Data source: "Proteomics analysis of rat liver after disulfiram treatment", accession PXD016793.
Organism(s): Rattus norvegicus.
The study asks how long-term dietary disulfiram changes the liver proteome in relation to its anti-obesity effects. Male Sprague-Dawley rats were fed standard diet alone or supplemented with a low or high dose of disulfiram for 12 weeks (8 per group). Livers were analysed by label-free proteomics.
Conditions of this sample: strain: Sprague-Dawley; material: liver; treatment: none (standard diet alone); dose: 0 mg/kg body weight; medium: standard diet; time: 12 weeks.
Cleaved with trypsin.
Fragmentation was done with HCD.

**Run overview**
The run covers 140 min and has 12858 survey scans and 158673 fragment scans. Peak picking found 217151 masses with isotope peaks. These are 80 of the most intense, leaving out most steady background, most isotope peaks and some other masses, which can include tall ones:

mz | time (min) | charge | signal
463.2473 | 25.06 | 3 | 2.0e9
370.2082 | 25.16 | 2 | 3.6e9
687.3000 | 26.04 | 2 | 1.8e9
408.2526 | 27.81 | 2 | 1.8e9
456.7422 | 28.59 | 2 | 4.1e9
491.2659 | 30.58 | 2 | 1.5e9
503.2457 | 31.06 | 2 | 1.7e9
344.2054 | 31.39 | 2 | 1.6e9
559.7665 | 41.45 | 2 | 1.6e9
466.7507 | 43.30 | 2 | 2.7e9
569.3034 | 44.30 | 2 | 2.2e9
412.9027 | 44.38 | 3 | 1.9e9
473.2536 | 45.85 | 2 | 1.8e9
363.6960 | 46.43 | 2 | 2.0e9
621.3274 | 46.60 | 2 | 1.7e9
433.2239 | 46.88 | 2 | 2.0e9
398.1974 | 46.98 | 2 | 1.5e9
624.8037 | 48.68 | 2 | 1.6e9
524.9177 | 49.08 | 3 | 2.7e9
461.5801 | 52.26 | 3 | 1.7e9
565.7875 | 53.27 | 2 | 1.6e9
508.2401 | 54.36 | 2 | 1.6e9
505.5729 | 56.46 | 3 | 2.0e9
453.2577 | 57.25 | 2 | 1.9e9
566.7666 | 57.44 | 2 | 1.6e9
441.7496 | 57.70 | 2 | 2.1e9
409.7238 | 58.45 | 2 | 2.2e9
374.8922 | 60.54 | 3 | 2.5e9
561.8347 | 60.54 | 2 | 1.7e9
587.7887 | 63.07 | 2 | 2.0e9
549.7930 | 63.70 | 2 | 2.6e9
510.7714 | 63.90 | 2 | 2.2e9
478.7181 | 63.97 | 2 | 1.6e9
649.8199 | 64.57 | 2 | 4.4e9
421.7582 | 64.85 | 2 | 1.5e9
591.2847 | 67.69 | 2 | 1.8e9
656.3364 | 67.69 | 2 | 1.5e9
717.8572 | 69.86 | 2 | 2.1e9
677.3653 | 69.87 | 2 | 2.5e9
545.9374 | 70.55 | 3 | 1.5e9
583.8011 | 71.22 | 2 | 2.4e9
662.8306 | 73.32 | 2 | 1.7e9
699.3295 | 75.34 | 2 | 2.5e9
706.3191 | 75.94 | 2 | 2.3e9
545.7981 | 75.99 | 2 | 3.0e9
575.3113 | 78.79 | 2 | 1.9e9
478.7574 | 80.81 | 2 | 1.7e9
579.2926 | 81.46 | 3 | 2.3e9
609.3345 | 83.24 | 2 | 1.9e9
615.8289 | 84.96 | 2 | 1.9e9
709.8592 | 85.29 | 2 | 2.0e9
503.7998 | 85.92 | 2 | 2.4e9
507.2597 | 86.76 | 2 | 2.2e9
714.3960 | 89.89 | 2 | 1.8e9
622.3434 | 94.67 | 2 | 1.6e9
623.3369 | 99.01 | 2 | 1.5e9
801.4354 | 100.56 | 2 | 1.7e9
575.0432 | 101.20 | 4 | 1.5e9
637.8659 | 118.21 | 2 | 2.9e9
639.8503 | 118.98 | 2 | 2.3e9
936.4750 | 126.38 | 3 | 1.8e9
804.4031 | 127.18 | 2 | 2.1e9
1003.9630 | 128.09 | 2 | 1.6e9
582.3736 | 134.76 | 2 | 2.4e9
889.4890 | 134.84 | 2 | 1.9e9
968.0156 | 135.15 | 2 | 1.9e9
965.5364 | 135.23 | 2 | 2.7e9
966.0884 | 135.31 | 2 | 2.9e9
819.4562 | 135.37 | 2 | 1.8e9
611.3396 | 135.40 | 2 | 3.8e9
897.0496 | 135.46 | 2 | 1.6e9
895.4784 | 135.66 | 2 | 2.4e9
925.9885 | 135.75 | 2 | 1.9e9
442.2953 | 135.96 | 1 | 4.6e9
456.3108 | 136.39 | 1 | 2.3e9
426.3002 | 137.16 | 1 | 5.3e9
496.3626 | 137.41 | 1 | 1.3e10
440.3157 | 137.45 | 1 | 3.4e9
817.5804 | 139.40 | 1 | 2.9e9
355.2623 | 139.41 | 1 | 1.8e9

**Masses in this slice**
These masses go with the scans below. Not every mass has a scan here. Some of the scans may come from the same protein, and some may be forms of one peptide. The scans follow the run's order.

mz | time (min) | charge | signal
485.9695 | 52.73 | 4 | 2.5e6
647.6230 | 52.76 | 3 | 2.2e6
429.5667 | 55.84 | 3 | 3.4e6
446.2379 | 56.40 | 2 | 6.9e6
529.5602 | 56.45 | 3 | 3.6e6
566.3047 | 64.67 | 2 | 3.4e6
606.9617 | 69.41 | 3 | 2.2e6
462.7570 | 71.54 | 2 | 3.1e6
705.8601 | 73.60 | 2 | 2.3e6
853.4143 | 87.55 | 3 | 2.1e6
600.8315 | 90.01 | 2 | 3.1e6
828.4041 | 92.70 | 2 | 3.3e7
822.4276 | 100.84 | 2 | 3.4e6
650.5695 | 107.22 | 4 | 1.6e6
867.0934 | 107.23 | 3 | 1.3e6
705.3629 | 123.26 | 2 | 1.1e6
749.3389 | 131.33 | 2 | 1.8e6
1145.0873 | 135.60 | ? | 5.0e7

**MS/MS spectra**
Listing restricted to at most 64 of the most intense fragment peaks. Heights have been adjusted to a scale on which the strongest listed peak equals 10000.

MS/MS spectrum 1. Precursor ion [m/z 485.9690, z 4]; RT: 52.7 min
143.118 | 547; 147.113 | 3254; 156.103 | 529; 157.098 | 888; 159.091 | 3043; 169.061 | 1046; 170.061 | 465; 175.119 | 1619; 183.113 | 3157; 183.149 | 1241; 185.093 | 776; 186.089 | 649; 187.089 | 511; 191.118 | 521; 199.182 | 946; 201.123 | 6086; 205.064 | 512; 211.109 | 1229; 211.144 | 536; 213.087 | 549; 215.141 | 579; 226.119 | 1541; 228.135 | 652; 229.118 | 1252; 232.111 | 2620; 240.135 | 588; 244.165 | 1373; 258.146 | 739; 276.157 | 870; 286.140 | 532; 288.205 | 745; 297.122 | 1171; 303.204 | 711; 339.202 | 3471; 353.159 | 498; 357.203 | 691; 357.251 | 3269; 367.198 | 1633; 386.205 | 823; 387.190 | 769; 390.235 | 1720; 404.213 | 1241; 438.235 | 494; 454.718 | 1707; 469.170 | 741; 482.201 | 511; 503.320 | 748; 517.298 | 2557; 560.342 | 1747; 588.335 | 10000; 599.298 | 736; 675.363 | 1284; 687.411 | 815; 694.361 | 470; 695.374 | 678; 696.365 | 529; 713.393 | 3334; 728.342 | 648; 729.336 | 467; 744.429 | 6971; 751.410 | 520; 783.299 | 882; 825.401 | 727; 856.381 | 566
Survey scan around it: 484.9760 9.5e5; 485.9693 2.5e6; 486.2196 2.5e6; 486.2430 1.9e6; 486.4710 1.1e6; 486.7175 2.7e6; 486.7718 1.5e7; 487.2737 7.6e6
Marked peaks:
147.11 → y1 +K
244.17 → y2 +P
713.39 → y6
357.20 → y6(2+)
353.16 → b3 +TNH
482.20 → b4 +E
783.30 → b7 +ADD
695.37 → y6-H2O
696.37 → y6-NH3
159.09 → imm. W
Match: TNHEADDWC(+57.02)VPSREPK [90%]

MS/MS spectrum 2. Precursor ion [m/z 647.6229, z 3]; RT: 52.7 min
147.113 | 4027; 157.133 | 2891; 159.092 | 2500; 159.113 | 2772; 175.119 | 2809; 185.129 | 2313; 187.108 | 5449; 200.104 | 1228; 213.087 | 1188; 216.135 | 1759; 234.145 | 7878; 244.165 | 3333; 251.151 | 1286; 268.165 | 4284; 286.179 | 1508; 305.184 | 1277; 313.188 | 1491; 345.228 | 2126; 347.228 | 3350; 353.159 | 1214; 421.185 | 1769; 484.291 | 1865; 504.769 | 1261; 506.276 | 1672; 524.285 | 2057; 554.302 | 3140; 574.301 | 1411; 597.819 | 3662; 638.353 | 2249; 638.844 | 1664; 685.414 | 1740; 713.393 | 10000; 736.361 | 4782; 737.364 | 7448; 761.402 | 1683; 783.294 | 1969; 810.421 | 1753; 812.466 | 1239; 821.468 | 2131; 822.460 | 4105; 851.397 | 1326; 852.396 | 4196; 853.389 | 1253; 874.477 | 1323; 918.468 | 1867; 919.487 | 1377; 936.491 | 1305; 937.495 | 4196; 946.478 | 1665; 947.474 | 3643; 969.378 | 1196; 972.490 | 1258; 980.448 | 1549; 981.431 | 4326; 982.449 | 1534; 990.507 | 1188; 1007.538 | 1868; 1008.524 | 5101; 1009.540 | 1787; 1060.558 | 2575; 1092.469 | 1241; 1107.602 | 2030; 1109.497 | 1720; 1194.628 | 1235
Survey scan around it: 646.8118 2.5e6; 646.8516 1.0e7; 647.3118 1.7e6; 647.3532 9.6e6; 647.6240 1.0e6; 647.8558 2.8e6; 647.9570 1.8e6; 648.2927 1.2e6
Same neutral mass as scan 1, in a different charge state and at about the same time. The peaks in common include scan 1's b3, b7, y1, y2 and y6.
Marked peaks:
147.11 → y1 +K
244.17 → y2 +P
187.11 → y3(2+) +E
713.39 → y6 +PSR
812.47 → y7 +V
972.49 → y8 +C(+57.02)
353.16 → b3 +TNH
783.29 → b7
969.38 → b8 +W
159.09 → imm. W
Match: TNHEADDWC(+57.02)VPSREPK [99%]
Likely co-fragmented peptide: VSVADHSLHLSK/2 at m/z 646.85, with y2 234.15, b3 286.18, y3 347.23, y4 484.29, y7 821.47, y8 936.49, b9 946.48

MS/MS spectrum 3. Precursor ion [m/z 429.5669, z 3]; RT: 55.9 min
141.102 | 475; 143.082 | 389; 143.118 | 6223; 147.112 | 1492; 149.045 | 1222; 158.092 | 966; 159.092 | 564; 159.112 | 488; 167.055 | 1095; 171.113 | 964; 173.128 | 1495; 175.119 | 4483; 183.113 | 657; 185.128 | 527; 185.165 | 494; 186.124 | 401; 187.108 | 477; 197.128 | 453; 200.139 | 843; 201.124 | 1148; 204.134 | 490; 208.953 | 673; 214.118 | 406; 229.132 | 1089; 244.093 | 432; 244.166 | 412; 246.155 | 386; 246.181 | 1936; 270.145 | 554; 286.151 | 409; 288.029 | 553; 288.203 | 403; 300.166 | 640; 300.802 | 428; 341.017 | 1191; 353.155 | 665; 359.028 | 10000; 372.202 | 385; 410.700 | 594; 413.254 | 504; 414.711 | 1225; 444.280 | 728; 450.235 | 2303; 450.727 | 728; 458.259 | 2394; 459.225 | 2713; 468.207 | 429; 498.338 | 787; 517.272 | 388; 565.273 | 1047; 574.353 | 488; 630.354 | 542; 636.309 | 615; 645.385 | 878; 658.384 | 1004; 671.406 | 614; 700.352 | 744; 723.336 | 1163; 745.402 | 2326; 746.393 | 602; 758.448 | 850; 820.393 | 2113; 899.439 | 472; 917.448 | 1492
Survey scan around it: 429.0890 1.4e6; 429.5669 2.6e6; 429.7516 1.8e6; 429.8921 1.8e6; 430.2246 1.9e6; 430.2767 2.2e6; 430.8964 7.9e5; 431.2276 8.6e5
Marked peaks:
175.12 → y1 +R
565.27 → y4 +DFQ
636.31 → y5 +A
723.34 → y6 +S
820.39 → y7 +P
410.70 → y7(2+)
917.45 → y8 +P
459.23 → y8(2+)
171.11 → b2 +GI
158.09 → y1-NH3
286.15 → y2-NH3
899.44 → y8-H2O
143.12 → a2
468.21 → internal-PPSAD
Match: GIAKPPSADFQR [99%]

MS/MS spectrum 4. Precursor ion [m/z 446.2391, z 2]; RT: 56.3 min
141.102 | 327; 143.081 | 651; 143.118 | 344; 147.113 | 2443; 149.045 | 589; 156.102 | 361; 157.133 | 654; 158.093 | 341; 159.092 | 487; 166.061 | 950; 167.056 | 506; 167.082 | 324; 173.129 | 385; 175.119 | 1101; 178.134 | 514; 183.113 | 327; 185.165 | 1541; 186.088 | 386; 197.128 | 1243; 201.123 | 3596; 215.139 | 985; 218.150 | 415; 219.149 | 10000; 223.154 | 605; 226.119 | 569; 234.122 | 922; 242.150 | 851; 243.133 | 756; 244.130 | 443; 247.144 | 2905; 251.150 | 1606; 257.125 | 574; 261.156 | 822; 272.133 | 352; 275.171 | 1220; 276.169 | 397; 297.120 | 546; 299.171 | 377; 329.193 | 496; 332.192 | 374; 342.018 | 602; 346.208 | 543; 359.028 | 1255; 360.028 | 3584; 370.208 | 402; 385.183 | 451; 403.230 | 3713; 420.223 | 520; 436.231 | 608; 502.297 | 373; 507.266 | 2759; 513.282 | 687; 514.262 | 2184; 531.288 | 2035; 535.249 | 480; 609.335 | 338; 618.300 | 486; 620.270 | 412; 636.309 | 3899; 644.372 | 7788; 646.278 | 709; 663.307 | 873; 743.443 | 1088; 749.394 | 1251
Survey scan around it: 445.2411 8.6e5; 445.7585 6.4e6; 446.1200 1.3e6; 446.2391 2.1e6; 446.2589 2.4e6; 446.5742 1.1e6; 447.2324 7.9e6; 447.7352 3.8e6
Marked peaks:
175.12 → y1 +R
436.23 → y3 +FN
507.27 → y4 +A
636.31 → y5 +E
749.39 → y6 +I
143.08 → b2 +AA
158.09 → y1-NH3
272.13 → y2-NH3
618.30 → y5-H2O
Match: AAIEAFNR [90%]
Likely co-fragmented peptide: FVIQGAGAK/2 at m/z 445.76, with y1 147.11, y2 218.15, b2 247.14, y3 275.17, y4 346.21, y5 403.23, y6 531.29, y7 644.37, y8 743.44

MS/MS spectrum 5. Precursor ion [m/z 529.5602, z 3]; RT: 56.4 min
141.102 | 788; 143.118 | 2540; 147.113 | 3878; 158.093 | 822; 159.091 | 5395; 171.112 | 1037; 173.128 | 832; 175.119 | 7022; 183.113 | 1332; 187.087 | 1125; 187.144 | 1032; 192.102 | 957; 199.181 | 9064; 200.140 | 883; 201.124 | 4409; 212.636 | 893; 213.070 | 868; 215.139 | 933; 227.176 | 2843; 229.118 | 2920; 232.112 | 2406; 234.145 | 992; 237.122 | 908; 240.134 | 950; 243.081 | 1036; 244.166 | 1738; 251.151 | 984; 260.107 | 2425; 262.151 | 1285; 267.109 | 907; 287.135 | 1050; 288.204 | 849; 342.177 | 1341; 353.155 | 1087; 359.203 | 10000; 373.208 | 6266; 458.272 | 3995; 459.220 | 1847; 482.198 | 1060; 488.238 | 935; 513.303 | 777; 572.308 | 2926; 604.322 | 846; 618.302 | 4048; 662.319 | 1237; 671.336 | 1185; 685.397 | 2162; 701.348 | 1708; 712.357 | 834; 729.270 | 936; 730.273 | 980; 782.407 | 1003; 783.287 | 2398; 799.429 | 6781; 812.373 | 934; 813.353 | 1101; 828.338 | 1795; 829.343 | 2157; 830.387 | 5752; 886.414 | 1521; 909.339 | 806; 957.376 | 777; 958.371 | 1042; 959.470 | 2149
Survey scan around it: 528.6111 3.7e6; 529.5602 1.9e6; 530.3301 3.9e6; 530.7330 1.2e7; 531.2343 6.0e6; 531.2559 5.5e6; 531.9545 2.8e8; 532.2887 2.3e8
Against scan 2, the neutral mass is about 354.19 Da lighter. The peaks in common include that scan's b3 and b7. Moved by the same mass: scan 2's y6 to 359.20 (y3 here), y7 to 458.27 (y4 here), y8 to 618.30 (y5 here).
Marked peaks:
175.12 → y1 +R
262.15 → y2 +S
359.20 → y3 +P
458.27 → y4 +V
618.30 → y5 +C(+57.02)
353.16 → b3 +TNH
482.20 → b4 +E
783.29 → b7 +ADD
158.09 → y1-NH3
342.18 → y3-NH3
159.09 → imm. W
Match: TNHEADDWC(+57.02)VPSR [99%]

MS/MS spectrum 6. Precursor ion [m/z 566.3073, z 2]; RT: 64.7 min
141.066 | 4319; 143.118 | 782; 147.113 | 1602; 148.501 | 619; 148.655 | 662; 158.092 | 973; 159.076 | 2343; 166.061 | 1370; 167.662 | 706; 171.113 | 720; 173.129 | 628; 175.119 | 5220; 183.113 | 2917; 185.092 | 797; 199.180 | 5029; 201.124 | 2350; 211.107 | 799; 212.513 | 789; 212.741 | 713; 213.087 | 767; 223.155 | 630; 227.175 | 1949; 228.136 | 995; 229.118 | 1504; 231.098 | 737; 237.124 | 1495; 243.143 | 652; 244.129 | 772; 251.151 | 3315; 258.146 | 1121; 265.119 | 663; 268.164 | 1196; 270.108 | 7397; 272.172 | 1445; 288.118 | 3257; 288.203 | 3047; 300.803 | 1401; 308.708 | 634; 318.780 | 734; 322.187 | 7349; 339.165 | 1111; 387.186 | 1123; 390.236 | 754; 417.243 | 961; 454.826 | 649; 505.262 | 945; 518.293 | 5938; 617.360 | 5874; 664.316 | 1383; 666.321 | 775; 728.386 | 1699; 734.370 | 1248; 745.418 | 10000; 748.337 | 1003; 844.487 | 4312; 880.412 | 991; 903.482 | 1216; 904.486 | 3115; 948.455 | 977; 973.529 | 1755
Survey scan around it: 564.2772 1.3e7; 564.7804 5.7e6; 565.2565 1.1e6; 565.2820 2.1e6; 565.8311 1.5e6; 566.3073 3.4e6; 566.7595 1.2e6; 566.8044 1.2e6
Marked peaks:
175.12 → y1 +R
288.20 → y2 +L
417.24 → y3 +E
518.29 → y4 +T
617.36 → y5 +V
745.42 → y6 +Q
844.49 → y7 +V
973.53 → y8 +E
159.08 → b2 +GT
288.12 → b3 +E
387.19 → b4 +V
158.09 → y1-NH3
728.39 → y6-NH3
141.07 → b2-H2O
270.11 → b3-H2O
173.13 → internal-VT-CO
183.11 → internal-VT-H2O
201.12 → internal-VT
211.11 → internal-EV-H2O
213.09 → internal-TE-H2O
228.14 → internal-VQ
229.12 → internal-EV
231.10 → internal-TE
Match: GTEVQVTELR [90%]

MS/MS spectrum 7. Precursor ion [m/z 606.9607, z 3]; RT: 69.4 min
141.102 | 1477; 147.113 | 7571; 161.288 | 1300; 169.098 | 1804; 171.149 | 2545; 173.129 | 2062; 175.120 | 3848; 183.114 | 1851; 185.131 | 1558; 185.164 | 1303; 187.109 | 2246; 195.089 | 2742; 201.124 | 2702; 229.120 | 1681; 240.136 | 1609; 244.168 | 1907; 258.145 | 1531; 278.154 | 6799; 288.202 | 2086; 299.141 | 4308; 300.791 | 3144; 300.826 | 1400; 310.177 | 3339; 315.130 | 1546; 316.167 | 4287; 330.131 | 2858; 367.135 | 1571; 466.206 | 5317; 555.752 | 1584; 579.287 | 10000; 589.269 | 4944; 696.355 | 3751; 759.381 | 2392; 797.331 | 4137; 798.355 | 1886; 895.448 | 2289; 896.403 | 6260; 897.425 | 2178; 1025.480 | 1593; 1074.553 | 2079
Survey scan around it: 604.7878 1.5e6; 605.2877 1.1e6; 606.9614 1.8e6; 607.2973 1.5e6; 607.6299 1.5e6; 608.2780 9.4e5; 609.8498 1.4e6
Marked peaks:
147.11 → y1 +K
310.18 → y2 +Y
696.36 → y6
895.45 → y8 +AQ
367.14 → b3 +HND
466.21 → b4 +V
579.29 → b5 +I
759.38 → b7-H2O
240.14 → internal-GVT-H2O
258.15 → internal-GVT
Match: HNDVIPTM(+15.99)AQGVTEYK [90%]

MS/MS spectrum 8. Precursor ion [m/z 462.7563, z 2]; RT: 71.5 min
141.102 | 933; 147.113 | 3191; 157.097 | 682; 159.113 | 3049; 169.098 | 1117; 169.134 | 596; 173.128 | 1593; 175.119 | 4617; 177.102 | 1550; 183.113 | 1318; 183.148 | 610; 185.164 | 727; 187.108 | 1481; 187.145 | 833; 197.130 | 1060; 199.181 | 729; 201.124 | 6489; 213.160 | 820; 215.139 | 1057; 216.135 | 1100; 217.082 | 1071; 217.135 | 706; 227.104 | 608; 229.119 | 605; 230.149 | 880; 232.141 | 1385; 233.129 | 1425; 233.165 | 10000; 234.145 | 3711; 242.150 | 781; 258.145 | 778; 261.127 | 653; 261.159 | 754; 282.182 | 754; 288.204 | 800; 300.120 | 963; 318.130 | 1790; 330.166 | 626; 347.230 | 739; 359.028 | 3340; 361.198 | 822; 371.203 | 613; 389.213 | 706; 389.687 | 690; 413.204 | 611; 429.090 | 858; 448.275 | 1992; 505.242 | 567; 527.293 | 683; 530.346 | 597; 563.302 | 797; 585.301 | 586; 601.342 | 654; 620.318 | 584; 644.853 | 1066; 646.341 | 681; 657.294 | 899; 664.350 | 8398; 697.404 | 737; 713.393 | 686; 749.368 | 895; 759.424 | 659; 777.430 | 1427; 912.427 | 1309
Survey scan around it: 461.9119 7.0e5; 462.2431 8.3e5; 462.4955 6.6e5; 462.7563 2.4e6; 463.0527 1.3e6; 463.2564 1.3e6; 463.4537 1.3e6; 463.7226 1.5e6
Marked peaks:
147.11 → y1 +K
234.15 → y2 +S
347.23 → y3 +L
448.28 → y4 +T
563.30 → y5 +D
664.35 → y6 +T
777.43 → y7 +I
261.16 → b2 +FI
216.14 → y2-H2O
646.34 → y6-H2O
759.42 → y7-H2O
233.17 → a2
300.12 → internal-TDT-H2O
318.13 → internal-TDT
330.17 → internal-ITD
Match: FITDTLSK [99%]

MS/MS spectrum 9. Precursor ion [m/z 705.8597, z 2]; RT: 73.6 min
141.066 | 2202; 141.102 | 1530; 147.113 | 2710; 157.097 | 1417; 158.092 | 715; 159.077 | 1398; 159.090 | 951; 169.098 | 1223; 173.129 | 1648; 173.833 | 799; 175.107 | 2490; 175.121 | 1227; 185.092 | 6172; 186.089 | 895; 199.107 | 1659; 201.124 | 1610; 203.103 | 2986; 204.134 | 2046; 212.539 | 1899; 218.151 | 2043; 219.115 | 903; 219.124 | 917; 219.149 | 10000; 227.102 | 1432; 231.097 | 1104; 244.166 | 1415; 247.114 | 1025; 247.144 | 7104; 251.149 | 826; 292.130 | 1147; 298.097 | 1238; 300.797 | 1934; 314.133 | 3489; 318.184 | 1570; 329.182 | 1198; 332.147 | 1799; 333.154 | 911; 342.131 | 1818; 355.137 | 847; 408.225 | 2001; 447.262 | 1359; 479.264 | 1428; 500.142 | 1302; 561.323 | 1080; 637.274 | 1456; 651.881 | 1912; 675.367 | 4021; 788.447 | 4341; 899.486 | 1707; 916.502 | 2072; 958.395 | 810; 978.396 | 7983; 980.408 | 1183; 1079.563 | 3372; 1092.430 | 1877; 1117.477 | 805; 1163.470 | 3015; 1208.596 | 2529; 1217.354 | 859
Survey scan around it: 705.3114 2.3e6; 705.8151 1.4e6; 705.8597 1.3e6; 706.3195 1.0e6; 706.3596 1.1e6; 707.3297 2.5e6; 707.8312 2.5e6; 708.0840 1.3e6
Marked peaks:
147.11 → y1 +K
218.15 → y2 +A
561.32 → y5 +TLE
675.37 → y6 +N
788.45 → y7 +L
916.50 → y8 +Q
1079.56 → y9 +Y
1208.60 → y10 +E
203.10 → b2 +TT
332.15 → b3 +E
201.12 → y2-NH3
329.18 → y3-H2O
899.49 → y8-NH3
185.09 → b2-H2O
314.13 → b3-H2O
175.11 → a2
Match: TTEYQLNTLEAK [99%]

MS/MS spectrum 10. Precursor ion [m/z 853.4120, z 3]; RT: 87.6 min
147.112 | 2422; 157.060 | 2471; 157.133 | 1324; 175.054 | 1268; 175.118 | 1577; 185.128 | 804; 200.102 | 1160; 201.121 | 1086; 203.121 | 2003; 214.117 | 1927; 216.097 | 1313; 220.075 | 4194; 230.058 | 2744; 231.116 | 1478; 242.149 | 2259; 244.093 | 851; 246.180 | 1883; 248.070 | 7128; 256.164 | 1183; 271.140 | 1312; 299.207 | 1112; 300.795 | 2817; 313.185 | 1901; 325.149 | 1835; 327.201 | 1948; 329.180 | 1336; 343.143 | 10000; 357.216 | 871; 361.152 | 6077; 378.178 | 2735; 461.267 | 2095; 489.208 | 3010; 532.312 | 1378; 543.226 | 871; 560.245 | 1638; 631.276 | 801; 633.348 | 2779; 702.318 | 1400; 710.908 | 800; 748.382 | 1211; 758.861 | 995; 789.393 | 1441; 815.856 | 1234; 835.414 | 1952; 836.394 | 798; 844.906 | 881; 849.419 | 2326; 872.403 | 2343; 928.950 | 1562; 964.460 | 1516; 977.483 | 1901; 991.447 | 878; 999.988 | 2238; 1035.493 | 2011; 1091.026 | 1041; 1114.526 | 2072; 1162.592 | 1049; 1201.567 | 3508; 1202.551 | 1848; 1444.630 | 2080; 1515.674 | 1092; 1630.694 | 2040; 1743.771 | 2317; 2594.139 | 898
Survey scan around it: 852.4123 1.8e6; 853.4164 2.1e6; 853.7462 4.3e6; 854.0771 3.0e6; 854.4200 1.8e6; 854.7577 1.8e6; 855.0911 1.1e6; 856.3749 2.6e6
Marked peaks:
147.11 → y1 +K
246.18 → y2 +V
461.27 → y4 +SQ
532.31 → y5 +A
633.35 → y6 +T
748.38 → y7 +D
849.42 → y8 +T
977.48 → y9 +Q
1201.57 → y11 +SH
1444.63 → y13 +NE
1515.67 → y14 +A
1630.69 → y15 +D
815.86 → y15(2+)
1743.77 → y16 +L
872.40 → y16(2+)
928.95 → y17(2+) +I
964.46 → y18(2+) +A
999.99 → y19(2+) +A
1035.49 → y20(2+) +A
248.07 → b2 +C(+57.02)S
361.15 → b3 +L
489.21 → b4 +Q
560.25 → b5 +A
631.28 → b6 +A
702.32 → b7 +A
1114.53 → b11
357.22 → y3-NH3
1091.03 → y21-NH3(2+)
230.06 → b2-H2O
343.14 → b3-H2O
543.23 → b5-NH3
220.08 → a2
157.13 → internal-AI-CO
185.13 → internal-AI
200.10 → internal-QA
201.12 → internal-SL
214.12 → internal-AAA
216.10 → internal-SQ
242.15 → internal-LQ
244.09 → internal-NE
256.16 → internal-AAI
313.19 → internal-LQA
327.20 → internal-AAAI
329.18 → internal-SLQ
Match: C(+57.02)SLQAAAILDANESHQTDTASQVK [99%]

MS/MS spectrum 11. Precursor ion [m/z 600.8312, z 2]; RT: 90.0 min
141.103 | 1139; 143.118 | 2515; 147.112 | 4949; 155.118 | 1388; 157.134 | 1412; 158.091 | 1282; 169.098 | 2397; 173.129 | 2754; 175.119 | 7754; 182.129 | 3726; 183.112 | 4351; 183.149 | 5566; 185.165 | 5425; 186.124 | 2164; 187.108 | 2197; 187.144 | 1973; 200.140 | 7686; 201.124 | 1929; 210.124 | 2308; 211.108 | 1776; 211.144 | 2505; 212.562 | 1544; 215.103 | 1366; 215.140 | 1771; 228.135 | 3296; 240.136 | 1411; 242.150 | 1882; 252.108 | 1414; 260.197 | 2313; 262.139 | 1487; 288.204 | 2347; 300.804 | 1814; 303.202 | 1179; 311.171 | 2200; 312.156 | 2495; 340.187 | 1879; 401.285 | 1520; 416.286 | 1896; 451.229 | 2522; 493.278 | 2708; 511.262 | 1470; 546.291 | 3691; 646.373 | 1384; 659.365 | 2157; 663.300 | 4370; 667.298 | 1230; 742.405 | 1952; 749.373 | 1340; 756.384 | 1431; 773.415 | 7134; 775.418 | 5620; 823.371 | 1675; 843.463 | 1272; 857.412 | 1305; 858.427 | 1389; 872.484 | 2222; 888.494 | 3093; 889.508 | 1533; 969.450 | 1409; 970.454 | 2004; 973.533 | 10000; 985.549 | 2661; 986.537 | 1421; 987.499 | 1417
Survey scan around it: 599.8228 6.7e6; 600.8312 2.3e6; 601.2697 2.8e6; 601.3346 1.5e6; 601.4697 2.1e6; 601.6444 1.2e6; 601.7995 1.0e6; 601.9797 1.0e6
Marked peaks:
175.12 → y1 +R
288.20 → y2 +L
546.29 → y4 +EE
773.42 → y6 +NI
872.48 → y7 +V
973.53 → y8 +T
228.14 → b2 +QV
158.09 → y1-NH3
756.38 → y6-NH3
210.12 → b2-H2O
211.11 → b2-NH3
311.17 → b3-H2O
312.16 → b3-NH3
200.14 → a2
Match: QVTVNIEELR [99%]

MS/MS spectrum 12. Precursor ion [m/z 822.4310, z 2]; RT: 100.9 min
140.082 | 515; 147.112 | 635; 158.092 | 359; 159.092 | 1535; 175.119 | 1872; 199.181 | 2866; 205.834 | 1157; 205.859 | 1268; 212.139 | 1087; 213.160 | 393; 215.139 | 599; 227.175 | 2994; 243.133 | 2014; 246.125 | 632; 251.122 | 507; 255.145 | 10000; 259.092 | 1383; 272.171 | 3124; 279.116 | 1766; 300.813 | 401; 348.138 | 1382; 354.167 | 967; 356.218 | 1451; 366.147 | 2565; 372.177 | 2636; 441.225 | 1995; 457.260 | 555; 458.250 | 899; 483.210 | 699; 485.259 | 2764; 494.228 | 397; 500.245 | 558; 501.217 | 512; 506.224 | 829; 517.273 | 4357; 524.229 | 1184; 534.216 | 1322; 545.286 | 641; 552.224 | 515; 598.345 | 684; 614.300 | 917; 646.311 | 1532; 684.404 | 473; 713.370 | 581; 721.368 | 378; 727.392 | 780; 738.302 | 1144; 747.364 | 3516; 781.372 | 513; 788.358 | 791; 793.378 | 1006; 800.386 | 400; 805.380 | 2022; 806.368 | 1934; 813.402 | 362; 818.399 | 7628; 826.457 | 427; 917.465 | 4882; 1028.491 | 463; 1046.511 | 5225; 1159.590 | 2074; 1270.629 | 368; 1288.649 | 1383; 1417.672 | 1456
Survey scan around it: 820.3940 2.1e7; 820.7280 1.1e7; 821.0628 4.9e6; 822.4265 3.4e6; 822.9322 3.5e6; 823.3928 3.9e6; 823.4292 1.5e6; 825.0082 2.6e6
Marked peaks:
175.12 → y1 +R
517.27 → y5
646.31 → y6 +E
747.36 → y7 +T
818.40 → y8 +A
917.47 → y9 +V
1046.51 → y10 +E
1159.59 → y11 +L
1288.65 → y12 +E
1417.67 → y13 +E
227.18 → b2 +LL
356.22 → b3 +E
485.26 → b4 +E
598.35 → b5 +L
727.39 → b6 +E
826.46 → b7 +V
158.09 → y1-NH3
500.25 → y5-NH3
800.39 → y8-H2O
1028.49 → y10-H2O
1270.63 → y12-H2O
199.18 → a2
215.14 → internal-LE-CO
243.13 → internal-LE
259.09 → internal-EE
354.17 → internal-LEE-H2O
372.18 → internal-LEE
501.22 → internal-EELE
Match: LLEELEVATEPTGSR [99%]

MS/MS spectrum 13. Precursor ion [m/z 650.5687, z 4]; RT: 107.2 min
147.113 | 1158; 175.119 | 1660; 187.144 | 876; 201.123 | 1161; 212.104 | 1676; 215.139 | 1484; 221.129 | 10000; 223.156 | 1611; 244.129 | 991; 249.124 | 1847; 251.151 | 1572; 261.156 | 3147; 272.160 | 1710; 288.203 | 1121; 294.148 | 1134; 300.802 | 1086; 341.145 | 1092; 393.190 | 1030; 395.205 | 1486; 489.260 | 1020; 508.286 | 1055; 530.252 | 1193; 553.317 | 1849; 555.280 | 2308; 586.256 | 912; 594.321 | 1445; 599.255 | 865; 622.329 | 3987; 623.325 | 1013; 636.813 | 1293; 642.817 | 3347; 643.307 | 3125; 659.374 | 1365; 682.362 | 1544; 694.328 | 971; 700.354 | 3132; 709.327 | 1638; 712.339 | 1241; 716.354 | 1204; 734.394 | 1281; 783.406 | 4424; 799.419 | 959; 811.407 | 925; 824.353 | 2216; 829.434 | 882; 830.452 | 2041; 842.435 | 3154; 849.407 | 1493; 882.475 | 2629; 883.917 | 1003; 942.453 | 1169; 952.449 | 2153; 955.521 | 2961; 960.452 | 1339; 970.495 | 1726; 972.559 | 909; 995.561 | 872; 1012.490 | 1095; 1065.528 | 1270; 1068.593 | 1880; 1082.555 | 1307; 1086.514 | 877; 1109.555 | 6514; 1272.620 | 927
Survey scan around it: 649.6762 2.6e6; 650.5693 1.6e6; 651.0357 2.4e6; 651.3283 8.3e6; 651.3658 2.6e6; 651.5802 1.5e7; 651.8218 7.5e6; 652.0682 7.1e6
Marked peaks:
175.12 → y1 +R
709.33 → y6
824.35 → y7 +D
952.45 → y8 +K
1065.53 → y9 +I
883.92 → y15(2+)
251.15 → b2 +HI
395.21 → b4 +GS
508.29 → b5 +I
622.33 → b6 +N
223.16 → a2
Match: HIGSINPNC(+57.02)DVVEVIKDGYENAR [90%]
Likely co-fragmented peptide: RQEVISELLVTEAAHVR/3 at m/z 650.70, with y5 553.32, y6 682.36, y7 783.41, b7 842.44, y8 882.48, b8 955.52, y9 995.56

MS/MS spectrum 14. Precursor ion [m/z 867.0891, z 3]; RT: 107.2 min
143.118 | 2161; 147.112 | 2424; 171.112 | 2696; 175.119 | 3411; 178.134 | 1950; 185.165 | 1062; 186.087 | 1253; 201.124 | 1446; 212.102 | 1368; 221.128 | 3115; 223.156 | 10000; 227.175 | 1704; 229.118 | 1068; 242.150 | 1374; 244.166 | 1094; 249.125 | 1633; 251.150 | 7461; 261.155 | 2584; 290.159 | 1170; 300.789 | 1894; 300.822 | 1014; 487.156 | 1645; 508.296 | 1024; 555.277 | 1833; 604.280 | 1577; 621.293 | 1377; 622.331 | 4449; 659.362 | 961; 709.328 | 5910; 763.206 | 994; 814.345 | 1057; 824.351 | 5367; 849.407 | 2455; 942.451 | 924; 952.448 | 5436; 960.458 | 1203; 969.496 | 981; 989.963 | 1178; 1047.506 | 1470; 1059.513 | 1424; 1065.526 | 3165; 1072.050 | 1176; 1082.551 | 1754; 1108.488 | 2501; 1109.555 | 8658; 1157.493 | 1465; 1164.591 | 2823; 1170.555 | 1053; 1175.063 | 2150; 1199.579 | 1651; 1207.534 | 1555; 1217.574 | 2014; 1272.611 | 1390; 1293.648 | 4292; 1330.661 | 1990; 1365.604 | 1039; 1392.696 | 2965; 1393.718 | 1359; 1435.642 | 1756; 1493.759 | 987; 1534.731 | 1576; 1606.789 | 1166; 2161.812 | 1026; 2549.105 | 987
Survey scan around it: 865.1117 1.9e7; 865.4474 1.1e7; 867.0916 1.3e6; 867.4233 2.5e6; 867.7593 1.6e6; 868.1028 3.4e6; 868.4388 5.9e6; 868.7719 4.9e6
The same neutral mass as scan 13, at another charge and at about the same time. Recurring here: scan 13's b2, b5, b6, y1, y6, y7, y8 and y9.
Marked peaks:
175.12 → y1 +R
709.33 → y6
824.35 → y7 +D
952.45 → y8 +K
1065.53 → y9 +I
1164.59 → y10 +V
1293.65 → y11 +E
1392.70 → y12 +V
1606.79 → y14 +DV
1175.06 → y21(2+)
251.15 → b2 +HI
508.30 → b5 +GSI
622.33 → b6 +N
1108.49 → b10
1207.53 → b11 +V
604.28 → b11(2+)
1435.64 → b13 +VE
1534.73 → b14 +V
1047.51 → y9-H2O
290.16 → b3-H2O
223.16 → a2
143.12 → internal-IG-CO
171.11 → internal-IG
186.09 → internal-NA
201.12 → internal-SI
212.10 → internal-NP
229.12 → internal-VE
487.16 → internal-PNC(+57.02)D
Match: HIGSINPNC(+57.02)DVVEVIKDGYENAR [99%]

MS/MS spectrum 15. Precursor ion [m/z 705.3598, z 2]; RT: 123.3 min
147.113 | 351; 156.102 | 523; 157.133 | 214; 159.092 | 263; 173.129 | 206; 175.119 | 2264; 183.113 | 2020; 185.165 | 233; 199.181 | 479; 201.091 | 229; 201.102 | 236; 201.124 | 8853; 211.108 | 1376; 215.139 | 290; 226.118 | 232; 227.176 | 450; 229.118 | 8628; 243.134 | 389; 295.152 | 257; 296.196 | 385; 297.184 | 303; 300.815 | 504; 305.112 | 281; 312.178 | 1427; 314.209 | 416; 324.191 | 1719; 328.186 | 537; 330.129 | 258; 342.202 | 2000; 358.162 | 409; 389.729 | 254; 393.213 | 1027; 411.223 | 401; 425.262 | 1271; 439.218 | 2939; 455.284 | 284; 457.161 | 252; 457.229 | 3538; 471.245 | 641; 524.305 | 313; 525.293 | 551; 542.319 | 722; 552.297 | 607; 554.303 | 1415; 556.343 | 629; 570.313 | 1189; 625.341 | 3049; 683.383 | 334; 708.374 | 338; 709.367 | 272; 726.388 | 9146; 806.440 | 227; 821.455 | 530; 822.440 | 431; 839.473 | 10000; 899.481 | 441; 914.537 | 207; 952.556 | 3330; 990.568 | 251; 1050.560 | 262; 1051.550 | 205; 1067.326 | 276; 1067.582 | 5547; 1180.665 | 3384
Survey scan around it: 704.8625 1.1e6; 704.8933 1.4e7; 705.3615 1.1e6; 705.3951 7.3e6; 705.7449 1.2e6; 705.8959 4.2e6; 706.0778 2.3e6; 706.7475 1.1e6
Marked peaks: no assignments
Match: no peptide assigned
Part of the spectrum fits: EVLDILTAELHR/2 at m/z 704.89, with y1 175.12, b2 229.12, y2 312.18, b3 342.20, y3 425.26, b4 457.23, y4 554.30, b5 570.31, y5 625.34, y6 726.39, y7 839.47, y8 952.56, y9 1067.58, y10 1180.67

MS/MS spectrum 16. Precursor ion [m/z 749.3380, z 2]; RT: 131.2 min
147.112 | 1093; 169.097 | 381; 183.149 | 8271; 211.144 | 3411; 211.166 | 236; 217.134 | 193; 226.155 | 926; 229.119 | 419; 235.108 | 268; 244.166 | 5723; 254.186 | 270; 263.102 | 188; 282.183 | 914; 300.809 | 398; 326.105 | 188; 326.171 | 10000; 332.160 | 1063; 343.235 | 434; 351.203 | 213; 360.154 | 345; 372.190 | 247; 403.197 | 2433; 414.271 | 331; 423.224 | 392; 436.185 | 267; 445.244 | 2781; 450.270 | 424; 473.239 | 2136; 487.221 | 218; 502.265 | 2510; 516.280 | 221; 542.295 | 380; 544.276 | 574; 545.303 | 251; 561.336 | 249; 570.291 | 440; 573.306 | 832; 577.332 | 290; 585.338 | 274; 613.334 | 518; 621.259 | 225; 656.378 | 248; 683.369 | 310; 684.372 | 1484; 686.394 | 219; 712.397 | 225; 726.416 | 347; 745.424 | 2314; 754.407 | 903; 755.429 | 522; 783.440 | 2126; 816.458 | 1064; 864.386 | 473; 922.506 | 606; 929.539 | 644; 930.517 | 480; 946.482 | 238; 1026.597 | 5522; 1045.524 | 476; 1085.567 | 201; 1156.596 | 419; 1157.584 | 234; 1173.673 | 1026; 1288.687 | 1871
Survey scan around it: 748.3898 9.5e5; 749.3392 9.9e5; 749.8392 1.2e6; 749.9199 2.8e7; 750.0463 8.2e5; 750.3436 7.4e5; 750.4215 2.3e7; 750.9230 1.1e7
Marked peaks:
147.11 → y1 +K
436.19 → y3 +C(+57.02)E
621.26 → y5 +NA
864.39 → y8 +GSV
372.19 → b3 +(-17.03)-QFL
487.22 → b4 +D
Match: (-17.03)-QFLDFGSVNAC(+57.02)EK [90%]

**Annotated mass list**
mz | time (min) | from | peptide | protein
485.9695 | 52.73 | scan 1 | TNHEADDWC(+57.02)VPSREPK | Pdk1
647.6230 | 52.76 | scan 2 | TNHEADDWC(+57.02)VPSREPK | Pdk1
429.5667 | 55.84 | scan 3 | GIAKPPSADFQR | Igbp1
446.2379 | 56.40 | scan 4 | AAIEAFNR | Srp68
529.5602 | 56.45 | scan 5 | TNHEADDWC(+57.02)VPSR | Pdk1
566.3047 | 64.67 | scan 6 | GTEVQVTELR | Krt20 (or a close relative)
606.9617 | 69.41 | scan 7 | HNDVIPTM(+15.99)AQGVTEYK | Pdk1
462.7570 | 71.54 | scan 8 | FITDTLSK | Polb
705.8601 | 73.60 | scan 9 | TTEYQLNTLEAK | Krt20 (or a close relative)
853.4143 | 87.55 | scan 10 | C(+57.02)SLQAAAILDANESHQTDTASQVK | Srp68
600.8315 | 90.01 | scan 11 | QVTVNIEELR | Krt20 (or a close relative)
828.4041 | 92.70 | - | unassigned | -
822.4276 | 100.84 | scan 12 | LLEELEVATEPTGSR | Igbp1
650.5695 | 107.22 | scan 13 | HIGSINPNC(+57.02)DVVEVIKDGYENAR | Pdk1
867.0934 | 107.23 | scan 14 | HIGSINPNC(+57.02)DVVEVIKDGYENAR | Pdk1
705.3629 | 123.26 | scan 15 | unassigned | -
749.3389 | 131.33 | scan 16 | (-17.03)-QFLDFGSVNAC(+57.02)EK | Pdk1
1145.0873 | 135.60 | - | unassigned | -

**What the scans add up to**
- Scans 1, 2, 5, 7, 13, 14 and 16: 5 peptides of [Pyruvate dehydrogenase (acetyl-transferring)] kinase isozyme 1, mitochondrial (Pdk1, Q63065). These scans cover residues 61-73, 149-164, 213-235 and 411-426 of its 434 residues.
- Scans 3 and 12: 2 peptides of Immunoglobulin-binding protein 1 (Igbp1, O08836). These scans cover residues 23-37 and 285-296 of its 340 residues.
- Scans 4 and 10: 2 peptides of Signal recognition particle subunit SRP68 (Srp68, A0A8I6G2B2). These scans cover residues 273-280 and 592-615 of its 693 residues.
- Scans 6, 9 and 11: 3 peptides of Keratin, type I cytoskeletal 20 (Krt20, P25030). These scans cover residues 276-295 and 386-397 of its 429 residues.